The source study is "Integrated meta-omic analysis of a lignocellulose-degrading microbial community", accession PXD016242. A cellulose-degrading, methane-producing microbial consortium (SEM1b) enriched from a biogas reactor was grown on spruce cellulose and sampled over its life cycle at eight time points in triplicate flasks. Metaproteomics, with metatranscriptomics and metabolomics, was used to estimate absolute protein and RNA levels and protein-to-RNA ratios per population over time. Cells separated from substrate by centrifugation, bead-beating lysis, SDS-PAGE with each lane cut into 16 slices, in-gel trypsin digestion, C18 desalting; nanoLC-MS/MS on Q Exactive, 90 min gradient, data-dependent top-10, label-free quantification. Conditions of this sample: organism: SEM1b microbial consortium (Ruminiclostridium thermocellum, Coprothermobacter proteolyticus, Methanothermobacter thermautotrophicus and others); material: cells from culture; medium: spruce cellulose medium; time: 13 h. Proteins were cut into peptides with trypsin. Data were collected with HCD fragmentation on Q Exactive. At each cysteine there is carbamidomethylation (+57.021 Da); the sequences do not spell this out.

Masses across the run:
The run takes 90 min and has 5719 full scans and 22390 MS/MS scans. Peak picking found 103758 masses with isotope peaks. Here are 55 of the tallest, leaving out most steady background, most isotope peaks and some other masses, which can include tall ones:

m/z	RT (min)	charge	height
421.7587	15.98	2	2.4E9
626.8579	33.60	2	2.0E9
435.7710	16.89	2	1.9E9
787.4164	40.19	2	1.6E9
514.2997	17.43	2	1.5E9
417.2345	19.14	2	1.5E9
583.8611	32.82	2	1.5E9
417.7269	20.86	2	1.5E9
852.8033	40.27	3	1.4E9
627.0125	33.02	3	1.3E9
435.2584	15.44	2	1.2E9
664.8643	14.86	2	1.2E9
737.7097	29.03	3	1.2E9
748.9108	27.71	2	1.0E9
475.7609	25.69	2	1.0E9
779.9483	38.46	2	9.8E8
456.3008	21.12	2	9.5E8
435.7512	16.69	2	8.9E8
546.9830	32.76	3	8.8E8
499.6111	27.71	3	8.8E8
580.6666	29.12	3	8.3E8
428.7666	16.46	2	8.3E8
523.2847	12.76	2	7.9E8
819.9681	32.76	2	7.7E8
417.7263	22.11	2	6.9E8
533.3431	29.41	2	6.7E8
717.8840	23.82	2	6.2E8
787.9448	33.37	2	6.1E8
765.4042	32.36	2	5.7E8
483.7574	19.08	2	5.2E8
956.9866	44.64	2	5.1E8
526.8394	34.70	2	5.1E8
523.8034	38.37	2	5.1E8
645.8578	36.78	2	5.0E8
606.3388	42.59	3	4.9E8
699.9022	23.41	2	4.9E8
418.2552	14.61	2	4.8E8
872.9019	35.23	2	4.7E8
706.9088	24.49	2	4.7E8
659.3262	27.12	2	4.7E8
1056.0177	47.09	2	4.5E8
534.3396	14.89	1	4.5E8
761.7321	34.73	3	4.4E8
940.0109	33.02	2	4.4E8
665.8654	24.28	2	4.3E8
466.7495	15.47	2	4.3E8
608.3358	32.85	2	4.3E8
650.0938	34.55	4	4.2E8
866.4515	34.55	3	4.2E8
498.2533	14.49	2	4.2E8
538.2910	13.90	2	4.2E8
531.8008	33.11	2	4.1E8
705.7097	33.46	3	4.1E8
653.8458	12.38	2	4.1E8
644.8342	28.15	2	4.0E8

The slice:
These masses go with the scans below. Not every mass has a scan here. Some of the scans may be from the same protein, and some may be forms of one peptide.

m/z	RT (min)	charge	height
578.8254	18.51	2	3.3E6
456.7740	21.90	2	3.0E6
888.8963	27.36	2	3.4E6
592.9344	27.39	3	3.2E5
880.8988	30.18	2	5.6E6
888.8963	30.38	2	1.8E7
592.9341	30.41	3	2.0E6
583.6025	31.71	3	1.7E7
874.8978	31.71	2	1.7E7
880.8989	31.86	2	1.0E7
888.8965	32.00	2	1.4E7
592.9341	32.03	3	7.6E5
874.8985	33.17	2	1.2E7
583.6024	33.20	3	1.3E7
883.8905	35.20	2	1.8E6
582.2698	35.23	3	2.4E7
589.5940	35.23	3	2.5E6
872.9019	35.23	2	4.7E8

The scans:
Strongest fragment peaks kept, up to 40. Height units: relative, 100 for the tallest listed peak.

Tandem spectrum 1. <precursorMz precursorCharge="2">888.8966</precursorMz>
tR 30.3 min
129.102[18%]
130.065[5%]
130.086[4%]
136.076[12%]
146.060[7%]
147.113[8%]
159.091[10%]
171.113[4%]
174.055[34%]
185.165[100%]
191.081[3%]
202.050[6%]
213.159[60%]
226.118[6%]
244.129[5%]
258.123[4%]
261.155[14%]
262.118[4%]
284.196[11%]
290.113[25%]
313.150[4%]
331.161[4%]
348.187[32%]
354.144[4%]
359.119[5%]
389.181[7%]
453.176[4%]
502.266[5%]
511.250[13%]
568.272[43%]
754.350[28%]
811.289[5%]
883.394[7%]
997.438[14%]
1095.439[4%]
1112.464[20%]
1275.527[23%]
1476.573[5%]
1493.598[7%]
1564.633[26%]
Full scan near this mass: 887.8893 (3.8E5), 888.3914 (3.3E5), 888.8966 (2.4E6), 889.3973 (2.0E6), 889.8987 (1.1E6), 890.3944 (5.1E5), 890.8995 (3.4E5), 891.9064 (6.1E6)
Candidates, best first:
1. LVAW(diox)YDNEWGYSNK (prob. 90%)
From: Glyceraldehyde-3-phosphate dehydrogenase (Cthe_0137, A3DBP9, Acetivibrio thermocellus)
Labelled peaks: y1-H2O = 129.102; y1-NH3 = 130.086; imm(Y) = 136.076; y1 = 147.113; imm(W) = 159.091; int VA = 171.113; a2 = 185.165; b2 = 213.159; y2-NH3 = 244.129; y2 = 261.155; int AW(diox)-CO = 262.118; b3 = 284.196; int AW(diox) = 290.113; y3-NH3 = 331.161; y3 = 348.187; int DNE = 359.119; int VAW(diox) = 389.181; int AW(diox)Y = 453.176; b4 = 502.266; y4 = 511.250; y5 = 568.272; y6 = 754.350; y7 = 883.394; y8 = 997.438; y9-NH3 = 1095.439; y9 = 1112.464; y10 = 1275.527; y11-NH3 = 1476.573; y11 = 1493.598; y12 = 1564.633

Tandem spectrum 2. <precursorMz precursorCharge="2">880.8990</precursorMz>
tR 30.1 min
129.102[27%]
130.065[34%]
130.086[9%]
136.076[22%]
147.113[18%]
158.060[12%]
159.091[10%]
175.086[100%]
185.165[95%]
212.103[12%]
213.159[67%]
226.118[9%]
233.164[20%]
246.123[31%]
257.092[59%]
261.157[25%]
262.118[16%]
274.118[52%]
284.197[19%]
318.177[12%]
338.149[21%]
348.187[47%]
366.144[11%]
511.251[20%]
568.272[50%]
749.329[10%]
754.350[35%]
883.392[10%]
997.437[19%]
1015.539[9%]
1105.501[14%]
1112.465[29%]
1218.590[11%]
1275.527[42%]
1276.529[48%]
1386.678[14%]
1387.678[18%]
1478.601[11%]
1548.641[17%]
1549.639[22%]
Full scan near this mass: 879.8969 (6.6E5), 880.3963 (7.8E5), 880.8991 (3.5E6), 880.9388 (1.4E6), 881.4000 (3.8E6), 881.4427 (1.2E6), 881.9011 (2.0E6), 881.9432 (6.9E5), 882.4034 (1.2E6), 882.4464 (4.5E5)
Against scan 1, the neutral mass is about 16.00 Da lighter. Recurring here: scan 1's y3, y4, y5, y6, y7, y8, y9 and y10. Moved by the same mass: that scan's y12 to 1548.641.
Candidates, best first:
1. LVAW(ox)YDNEWGYSNK (prob. 90%)
From: Glyceraldehyde-3-phosphate dehydrogenase (Cthe_0137, A3DBP9, Acetivibrio thermocellus)
Labelled peaks: y1-H2O = 129.102; y1-NH3 = 130.086; imm(Y) = 136.076; y1 = 147.113; imm(W) = 159.091; a2 = 185.165; b2 = 213.159; int AW(ox)-CO = 246.123; y2 = 261.157; int AW(ox) = 274.118; b3 = 284.197; int W(ox)Y-CO = 338.149; y3 = 348.187; int W(ox)Y = 366.144; y4 = 511.251; y5 = 568.272; y6 = 754.350; y7 = 883.392; y8 = 997.437; y9 = 1112.465; y10 = 1275.527; y10 isotope = 1276.529; y12 = 1548.641; y12 isotope = 1549.639

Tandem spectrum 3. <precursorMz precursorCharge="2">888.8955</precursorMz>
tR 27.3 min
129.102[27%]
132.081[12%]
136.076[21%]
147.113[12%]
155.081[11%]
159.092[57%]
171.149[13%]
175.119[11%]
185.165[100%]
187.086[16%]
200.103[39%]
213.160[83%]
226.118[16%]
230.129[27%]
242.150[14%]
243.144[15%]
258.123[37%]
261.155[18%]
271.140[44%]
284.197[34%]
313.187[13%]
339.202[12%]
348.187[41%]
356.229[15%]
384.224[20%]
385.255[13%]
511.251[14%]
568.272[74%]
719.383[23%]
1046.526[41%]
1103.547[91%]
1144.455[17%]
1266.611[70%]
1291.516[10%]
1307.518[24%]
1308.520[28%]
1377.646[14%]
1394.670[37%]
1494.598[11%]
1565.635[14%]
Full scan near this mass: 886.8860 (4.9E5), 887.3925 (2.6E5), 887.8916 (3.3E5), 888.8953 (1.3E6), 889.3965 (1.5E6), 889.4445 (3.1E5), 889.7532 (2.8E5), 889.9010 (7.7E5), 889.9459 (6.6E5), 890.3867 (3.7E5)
Same precursor as scan 1, but 3 min earlier. A modification may sit on another residue here, which would move the fragments between the two sites. The peaks in common include scan 1's b2, b3, y1, y2, y3, y4 and y5.
Candidates, best first:
1. LVAWYDNEW(diox)GYSNK (prob. 85%)
From: Glyceraldehyde-3-phosphate dehydrogenase (Cthe_0137, A3DBP9, Acetivibrio thermocellus)
Labelled peaks: y1-H2O = 129.102; imm(Y) = 136.076; y1 = 147.113; imm(W) = 159.092; a2 = 185.165; b2 = 213.160; int AW-CO = 230.129; y2-H2O = 243.144; int AW = 258.123; y2 = 261.155; b3 = 284.197; y3 = 348.187; y4 = 511.251; y5 = 568.272; y9 = 1144.455; y10 = 1307.518; y10 isotope = 1308.520

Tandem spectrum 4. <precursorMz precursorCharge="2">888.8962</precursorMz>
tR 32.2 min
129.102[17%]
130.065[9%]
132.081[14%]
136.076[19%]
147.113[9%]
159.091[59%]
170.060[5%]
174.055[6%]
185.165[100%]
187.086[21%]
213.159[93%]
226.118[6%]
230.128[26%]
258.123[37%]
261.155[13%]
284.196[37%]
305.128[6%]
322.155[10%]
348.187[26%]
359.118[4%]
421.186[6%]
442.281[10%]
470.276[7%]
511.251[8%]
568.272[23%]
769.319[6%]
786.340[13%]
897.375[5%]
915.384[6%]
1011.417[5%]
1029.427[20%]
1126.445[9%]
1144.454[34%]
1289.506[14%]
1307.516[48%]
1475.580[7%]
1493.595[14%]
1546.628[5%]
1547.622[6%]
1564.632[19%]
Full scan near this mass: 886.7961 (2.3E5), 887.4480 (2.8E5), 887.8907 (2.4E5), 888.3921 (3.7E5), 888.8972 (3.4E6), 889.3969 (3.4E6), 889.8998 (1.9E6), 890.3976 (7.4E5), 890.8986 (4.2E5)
Same precursor as scan 1, but 2 min later. A modification may sit on another residue here, which would move the fragments between the two sites. The peaks in common include that scan's b3, y1, y2, y3, y4, y5, y11 and y12.
Candidates, best first:
1. LVAWYDNEW(diox)GYSNK (prob. 90%)
From: Glyceraldehyde-3-phosphate dehydrogenase (Cthe_0137, A3DBP9, Acetivibrio thermocellus)
Labelled peaks: y1-H2O = 129.102; imm(Y) = 136.076; y1 = 147.113; imm(W) = 159.091; a2 = 185.165; b2 = 213.159; int AW-CO = 230.128; int AW = 258.123; y2 = 261.155; b3 = 284.196; y3 = 348.187; int DNE = 359.118; int AWY = 421.186; a4 = 442.281; b4 = 470.276; y4 = 511.251; y5 = 568.272; y6-NH3 = 769.319; y6 = 786.340; y7-H2O = 897.375; y7 = 915.384; y8-H2O = 1011.417; y8 = 1029.427; y9-H2O = 1126.445; y9 = 1144.454; y10-H2O = 1289.506; y10 = 1307.516; y11-H2O = 1475.580; y11 = 1493.595; y12-H2O = 1546.628; y12-H2O isotope = 1547.622; y12 = 1564.632

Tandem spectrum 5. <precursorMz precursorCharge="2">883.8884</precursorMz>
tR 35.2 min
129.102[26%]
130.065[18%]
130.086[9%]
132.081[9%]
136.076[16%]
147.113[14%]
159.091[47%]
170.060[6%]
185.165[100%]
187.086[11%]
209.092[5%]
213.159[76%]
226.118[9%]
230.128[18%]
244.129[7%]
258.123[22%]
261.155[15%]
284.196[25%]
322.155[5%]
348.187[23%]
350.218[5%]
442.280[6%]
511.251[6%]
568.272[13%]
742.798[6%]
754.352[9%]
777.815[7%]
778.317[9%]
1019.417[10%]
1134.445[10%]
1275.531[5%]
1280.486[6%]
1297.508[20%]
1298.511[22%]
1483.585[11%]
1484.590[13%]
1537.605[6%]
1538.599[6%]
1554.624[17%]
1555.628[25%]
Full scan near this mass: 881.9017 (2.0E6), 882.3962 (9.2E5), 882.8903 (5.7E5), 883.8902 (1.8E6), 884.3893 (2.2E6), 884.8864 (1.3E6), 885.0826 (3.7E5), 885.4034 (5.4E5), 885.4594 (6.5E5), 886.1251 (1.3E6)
Against scan 2, this peptide measures about 5.98 Da heavier. Shared peaks include scan 2's b2, b3, y1, y2, y3, y4, y5 and y6. Moved by the same mass: scan 2's y12 to 1554.624.
Candidates, best first:
1. LVAWYDNEWGYSNK and a sodium ion in place of a proton (+21.982 Da), position not fixed by the fragments (prob. 90%)
From: Glyceraldehyde-3-phosphate dehydrogenase (Cthe_0137, A3DBP9, Acetivibrio thermocellus)
Labelled peaks: y1-H2O = 129.102; y1-NH3 = 130.086; imm(Y) = 136.076; y1 = 147.113; imm(W) = 159.091; a2 = 185.165; b2 = 213.159; int AW-CO = 230.128; y2-NH3 = 244.129; int AW = 258.123; y2 = 261.155; b3 = 284.196; y3 = 348.187; y4 = 511.251; y5 = 568.272; y6 = 754.352; y12^2+ = 777.815; y12^2+ isotope = 778.317; y8 = 1019.417; y9 = 1134.445; y10-NH3 = 1280.486; y10 = 1297.508; y10 isotope = 1298.511; y11 = 1483.585; y11 isotope = 1484.590; y12-NH3 = 1537.605; y12-NH3 isotope = 1538.599; y12 = 1554.624; y12 isotope = 1555.628

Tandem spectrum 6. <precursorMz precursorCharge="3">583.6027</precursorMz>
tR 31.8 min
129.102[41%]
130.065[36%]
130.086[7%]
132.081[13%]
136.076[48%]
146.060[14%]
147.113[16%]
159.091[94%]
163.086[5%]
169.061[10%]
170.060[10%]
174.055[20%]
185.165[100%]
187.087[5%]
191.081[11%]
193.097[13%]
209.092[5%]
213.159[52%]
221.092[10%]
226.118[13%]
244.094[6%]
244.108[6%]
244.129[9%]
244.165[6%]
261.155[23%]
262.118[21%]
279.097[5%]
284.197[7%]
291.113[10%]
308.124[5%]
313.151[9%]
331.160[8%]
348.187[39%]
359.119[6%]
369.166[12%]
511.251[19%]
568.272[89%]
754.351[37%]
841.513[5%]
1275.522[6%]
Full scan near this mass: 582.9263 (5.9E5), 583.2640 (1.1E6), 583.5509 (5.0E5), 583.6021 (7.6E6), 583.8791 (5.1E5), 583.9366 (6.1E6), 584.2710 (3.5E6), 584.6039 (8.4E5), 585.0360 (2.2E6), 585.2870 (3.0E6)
Relative to scan 2, this peptide measures about 12.00 Da lighter. The peaks in common include that scan's b3, y1, y2, y3, y4, y5, y6 and y10.
Candidates, best first:
1. LVAW(kyn)YDNEWGYSNK (prob. 85%)
From: Glyceraldehyde-3-phosphate dehydrogenase (Cthe_0137, A3DBP9, Acetivibrio thermocellus)
Labelled peaks: y1-H2O = 129.102; y1-NH3 = 130.086; imm(Y) = 136.076; y1 = 147.113; imm(W) = 159.091; a2 = 185.165; int GY-CO = 193.097; b2 = 213.159; int GY = 221.092; int NE = 244.094; int WG = 244.108; y2-NH3 = 244.129; y2 = 261.155; int AW(kyn) = 262.118; int YD = 279.097; b3 = 284.197; int GYS = 308.124; y3-NH3 = 331.160; y3 = 348.187; int DNE = 359.119; y6-NH3^2+ = 369.166; y4 = 511.251; y5 = 568.272; y6 = 754.351; y10 = 1275.522

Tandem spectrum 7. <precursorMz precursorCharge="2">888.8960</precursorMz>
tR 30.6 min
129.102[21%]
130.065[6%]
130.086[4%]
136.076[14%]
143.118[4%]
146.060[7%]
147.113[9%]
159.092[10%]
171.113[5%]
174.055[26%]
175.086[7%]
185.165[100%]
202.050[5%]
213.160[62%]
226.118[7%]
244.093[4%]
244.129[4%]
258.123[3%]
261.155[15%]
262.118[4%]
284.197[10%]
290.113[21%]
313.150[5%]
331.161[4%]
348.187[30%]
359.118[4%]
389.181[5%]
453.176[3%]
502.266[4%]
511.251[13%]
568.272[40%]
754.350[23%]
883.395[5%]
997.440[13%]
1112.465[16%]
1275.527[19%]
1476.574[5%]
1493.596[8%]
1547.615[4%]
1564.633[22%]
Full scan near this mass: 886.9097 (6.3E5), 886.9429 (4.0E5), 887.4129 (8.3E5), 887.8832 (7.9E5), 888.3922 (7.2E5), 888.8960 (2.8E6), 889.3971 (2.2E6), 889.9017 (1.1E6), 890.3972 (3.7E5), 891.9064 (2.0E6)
Same precursor as scan 4, but 2 min earlier. A modification may sit on another residue here, which would move the fragments between the two sites. Shared peaks include that scan's b3, y1, y2, y3, y4, y5, y11 and y12.
Candidates, best first:
1. LVAW(diox)YDNEWGYSNK (prob. 90%)
From: Glyceraldehyde-3-phosphate dehydrogenase (Cthe_0137, A3DBP9, Acetivibrio thermocellus)
Labelled peaks: y1-H2O = 129.102; y1-NH3 = 130.086; imm(Y) = 136.076; int VA-CO = 143.118; y1 = 147.113; imm(W) = 159.092; int VA = 171.113; a2 = 185.165; b2 = 213.160; int NE = 244.093; y2-NH3 = 244.129; y2 = 261.155; int AW(diox)-CO = 262.118; b3 = 284.197; int AW(diox) = 290.113; y3-NH3 = 331.161; y3 = 348.187; int DNE = 359.118; int VAW(diox) = 389.181; int AW(diox)Y = 453.176; b4 = 502.266; y4 = 511.251; y5 = 568.272; y6 = 754.350; y7 = 883.395; y8 = 997.440; y9 = 1112.465; y10 = 1275.527; y11-NH3 = 1476.574; y11 = 1493.596; y12-NH3 = 1547.615; y12 = 1564.633

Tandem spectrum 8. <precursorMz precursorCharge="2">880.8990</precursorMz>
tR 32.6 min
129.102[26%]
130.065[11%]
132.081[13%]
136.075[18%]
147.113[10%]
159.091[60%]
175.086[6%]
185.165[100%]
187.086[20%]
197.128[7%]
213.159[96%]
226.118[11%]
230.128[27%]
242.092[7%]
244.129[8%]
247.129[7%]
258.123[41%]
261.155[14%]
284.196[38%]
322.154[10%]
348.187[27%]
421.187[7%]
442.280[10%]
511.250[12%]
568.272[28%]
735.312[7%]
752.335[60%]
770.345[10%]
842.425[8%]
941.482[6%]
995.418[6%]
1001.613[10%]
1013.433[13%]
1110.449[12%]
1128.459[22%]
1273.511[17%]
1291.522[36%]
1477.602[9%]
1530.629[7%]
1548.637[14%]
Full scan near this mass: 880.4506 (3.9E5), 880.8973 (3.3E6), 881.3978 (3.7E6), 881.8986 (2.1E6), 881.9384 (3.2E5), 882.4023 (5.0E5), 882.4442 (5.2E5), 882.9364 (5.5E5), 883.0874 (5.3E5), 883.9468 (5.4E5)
Same precursor as scan 2, but 2 min later. A modification may sit on another residue here, which would move the fragments between the two sites. Recurring here: scan 2's b2, b3, y1, y2, y3, y4, y5 and y12.
Candidates, best first:
1. LVAWYDNEW(ox)GYSNK (prob. 90%)
From: Glyceraldehyde-3-phosphate dehydrogenase (Cthe_0137, A3DBP9, Acetivibrio thermocellus)
Labelled peaks: y1-H2O = 129.102; imm(Y) = 136.075; y1 = 147.113; imm(W) = 159.091; a2 = 185.165; b2 = 213.159; int AW-CO = 230.128; y2-NH3 = 244.129; int AW = 258.123; y2 = 261.155; b3 = 284.196; y3 = 348.187; int AWY = 421.187; y4 = 511.250; y5 = 568.272; y6-H2O = 752.335; y6 = 770.345; y8-H2O = 995.418; y8 = 1013.433; y9-H2O = 1110.449; y9 = 1128.459; y10-H2O = 1273.511; y10 = 1291.522; y11 = 1477.602; y12-H2O = 1530.629; y12 = 1548.637

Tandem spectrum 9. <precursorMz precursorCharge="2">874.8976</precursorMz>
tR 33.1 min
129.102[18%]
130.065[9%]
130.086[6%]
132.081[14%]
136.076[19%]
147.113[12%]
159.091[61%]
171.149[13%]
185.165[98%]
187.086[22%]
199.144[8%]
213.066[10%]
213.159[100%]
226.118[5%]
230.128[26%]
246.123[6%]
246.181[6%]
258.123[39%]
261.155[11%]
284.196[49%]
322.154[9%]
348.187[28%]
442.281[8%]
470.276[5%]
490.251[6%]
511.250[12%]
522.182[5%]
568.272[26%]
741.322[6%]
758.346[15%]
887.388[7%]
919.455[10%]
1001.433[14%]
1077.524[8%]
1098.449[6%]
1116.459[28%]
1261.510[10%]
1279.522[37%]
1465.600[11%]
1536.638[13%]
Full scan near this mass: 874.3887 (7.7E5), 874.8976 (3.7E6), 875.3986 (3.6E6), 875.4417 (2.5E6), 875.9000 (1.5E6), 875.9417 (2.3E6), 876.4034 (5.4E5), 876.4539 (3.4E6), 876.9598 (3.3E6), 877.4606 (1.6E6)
Same neutral mass as scan 6, at another charge. A modification may sit on another residue here, which would move the fragments between the two sites. The peaks in common include that scan's b2, b3, y1, y2, y3, y4 and y5.
Candidates, best first:
1. LVAWYDNEW(kyn)GYSNK (prob. 90%)
From: Glyceraldehyde-3-phosphate dehydrogenase (Cthe_0137, A3DBP9, Acetivibrio thermocellus)
Labelled peaks: y1-H2O = 129.102; y1-NH3 = 130.086; imm(Y) = 136.076; y1 = 147.113; imm(W) = 159.091; a2 = 185.165; b2 = 213.159; int AW-CO = 230.128; int AW = 258.123; y2 = 261.155; b3 = 284.196; y3 = 348.187; a4 = 442.281; b4 = 470.276; y4 = 511.250; int YDNE = 522.182; y5 = 568.272; y6-NH3 = 741.322; y6 = 758.346; y7 = 887.388; y8 = 1001.433; y9-H2O = 1098.449; y9 = 1116.459; y10-H2O = 1261.510; y10 = 1279.522; y11 = 1465.600; y12 = 1536.638

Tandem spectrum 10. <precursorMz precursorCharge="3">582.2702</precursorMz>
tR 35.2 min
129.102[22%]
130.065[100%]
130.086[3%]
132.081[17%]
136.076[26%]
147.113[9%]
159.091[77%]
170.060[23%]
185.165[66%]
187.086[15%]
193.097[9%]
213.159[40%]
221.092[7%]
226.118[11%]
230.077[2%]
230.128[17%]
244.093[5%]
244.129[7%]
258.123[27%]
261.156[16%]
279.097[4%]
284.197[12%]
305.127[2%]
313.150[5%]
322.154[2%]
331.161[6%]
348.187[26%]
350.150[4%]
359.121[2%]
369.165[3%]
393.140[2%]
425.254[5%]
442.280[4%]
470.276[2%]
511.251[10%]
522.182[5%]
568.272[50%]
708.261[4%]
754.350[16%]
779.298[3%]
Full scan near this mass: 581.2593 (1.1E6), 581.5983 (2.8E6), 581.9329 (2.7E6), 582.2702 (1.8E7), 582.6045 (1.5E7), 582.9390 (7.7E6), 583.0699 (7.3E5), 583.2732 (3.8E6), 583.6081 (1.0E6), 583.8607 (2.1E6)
Against scan 9, the neutral mass is about 3.99 Da lighter. The peaks in common include scan 9's b2, b3, b4, y1, y2, y3, y4 and y5. Moved by the same mass: that scan's y6 to 754.350.
Candidates, best first:
1. LVAWYDNEWGYSNK (prob. 99%)
From: Glyceraldehyde-3-phosphate dehydrogenase (Cthe_0137, A3DBP9, Acetivibrio thermocellus)
Labelled peaks: y1-H2O = 129.102; y1-NH3 = 130.086; imm(Y) = 136.076; y1 = 147.113; imm(W) = 159.091; a2 = 185.165; int GY-CO = 193.097; b2 = 213.159; int GY = 221.092; int DN = 230.077; int AW-CO = 230.128; int NE = 244.093; y2-NH3 = 244.129; int AW = 258.123; y2 = 261.156; int YD = 279.097; b3 = 284.197; int WY-CO = 322.154; y3-NH3 = 331.161; y3 = 348.187; int WY = 350.150; int DNE = 359.121; y6-NH3^2+ = 369.165; int YDN = 393.140; a4 = 442.280; b4 = 470.276; y4 = 511.251; int YDNE = 522.182; y5 = 568.272; y6 = 754.350

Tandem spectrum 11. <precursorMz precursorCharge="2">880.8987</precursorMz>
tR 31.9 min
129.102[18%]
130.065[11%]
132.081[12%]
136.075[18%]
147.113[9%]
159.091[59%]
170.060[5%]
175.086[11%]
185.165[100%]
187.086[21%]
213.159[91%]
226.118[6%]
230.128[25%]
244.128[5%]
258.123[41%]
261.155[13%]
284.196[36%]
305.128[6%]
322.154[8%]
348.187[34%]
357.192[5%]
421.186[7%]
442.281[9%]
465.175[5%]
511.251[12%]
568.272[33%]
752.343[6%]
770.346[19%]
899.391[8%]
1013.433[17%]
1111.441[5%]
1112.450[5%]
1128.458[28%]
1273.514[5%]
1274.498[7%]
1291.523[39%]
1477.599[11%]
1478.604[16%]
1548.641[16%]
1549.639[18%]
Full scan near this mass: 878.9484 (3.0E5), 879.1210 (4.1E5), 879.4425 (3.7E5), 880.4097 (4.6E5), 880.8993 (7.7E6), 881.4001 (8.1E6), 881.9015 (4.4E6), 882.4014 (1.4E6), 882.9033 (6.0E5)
The same precursor as scan 2, but 2 min later. A modification may sit on another residue here, which would move the fragments between the two sites. Recurring here: scan 2's b2, b3, y1, y2, y3, y4, y5 and y12.
Candidates, best first:
1. LVAWYDNEW(ox)GYSNK (prob. 90%)
From: Glyceraldehyde-3-phosphate dehydrogenase (Cthe_0137, A3DBP9, Acetivibrio thermocellus)
Labelled peaks: y1-H2O = 129.102; imm(Y) = 136.075; y1 = 147.113; imm(W) = 159.091; a2 = 185.165; b2 = 213.159; int AW-CO = 230.128; y2-NH3 = 244.128; int AW = 258.123; y2 = 261.155; b3 = 284.196; y3 = 348.187; int VAW = 357.192; int AWY = 421.186; int WYD = 465.175; y4 = 511.251; y5 = 568.272; y6-H2O = 752.343; y6 = 770.346; y7 = 899.391; y8 = 1013.433; y9-NH3 = 1111.441; y9-NH3 isotope = 1112.450; y9 = 1128.458; y10-H2O = 1273.514; y10-NH3 = 1274.498; y10 = 1291.523; y11 = 1477.599; y11 isotope = 1478.604; y12 = 1548.641; y12 isotope = 1549.639

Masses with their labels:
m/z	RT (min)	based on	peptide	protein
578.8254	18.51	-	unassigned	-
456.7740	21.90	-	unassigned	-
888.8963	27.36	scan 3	LVAWYDNEW(diox)GYSNK	Glyceraldehyde-3-phosphate dehydrogenase (A3DBP9)
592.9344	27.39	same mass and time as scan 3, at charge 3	LVAWYDNEW(diox)GYSNK	Glyceraldehyde-3-phosphate dehydrogenase (A3DBP9)
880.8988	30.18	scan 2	LVAW(ox)YDNEWGYSNK	Glyceraldehyde-3-phosphate dehydrogenase (A3DBP9)
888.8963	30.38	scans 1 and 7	LVAW(diox)YDNEWGYSNK	Glyceraldehyde-3-phosphate dehydrogenase (A3DBP9)
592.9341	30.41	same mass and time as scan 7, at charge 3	LVAW(diox)YDNEWGYSNK	Glyceraldehyde-3-phosphate dehydrogenase (A3DBP9)
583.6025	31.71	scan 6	LVAW(kyn)YDNEWGYSNK	Glyceraldehyde-3-phosphate dehydrogenase (A3DBP9)
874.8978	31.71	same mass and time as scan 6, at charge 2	LVAW(kyn)YDNEWGYSNK	Glyceraldehyde-3-phosphate dehydrogenase (A3DBP9)
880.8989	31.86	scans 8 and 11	LVAWYDNEW(ox)GYSNK	Glyceraldehyde-3-phosphate dehydrogenase (A3DBP9)
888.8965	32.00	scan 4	LVAWYDNEW(diox)GYSNK	Glyceraldehyde-3-phosphate dehydrogenase (A3DBP9)
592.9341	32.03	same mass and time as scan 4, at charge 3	LVAWYDNEW(diox)GYSNK	Glyceraldehyde-3-phosphate dehydrogenase (A3DBP9)
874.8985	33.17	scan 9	LVAWYDNEW(kyn)GYSNK	Glyceraldehyde-3-phosphate dehydrogenase (A3DBP9)
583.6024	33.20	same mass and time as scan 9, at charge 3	LVAWYDNEW(kyn)GYSNK	Glyceraldehyde-3-phosphate dehydrogenase (A3DBP9)
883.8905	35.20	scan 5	LVAWYDNEWGYSNK + a sodium ion in place of a proton (+21.982 Da) (site open)	Glyceraldehyde-3-phosphate dehydrogenase (A3DBP9)
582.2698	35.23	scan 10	LVAWYDNEWGYSNK	Glyceraldehyde-3-phosphate dehydrogenase (A3DBP9)
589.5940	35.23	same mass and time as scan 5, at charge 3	LVAWYDNEWGYSNK, carrying a sodium ion in place of a proton (+21.982 Da) at an undetermined site	Glyceraldehyde-3-phosphate dehydrogenase (A3DBP9)
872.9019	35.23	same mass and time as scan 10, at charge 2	LVAWYDNEWGYSNK	Glyceraldehyde-3-phosphate dehydrogenase (A3DBP9)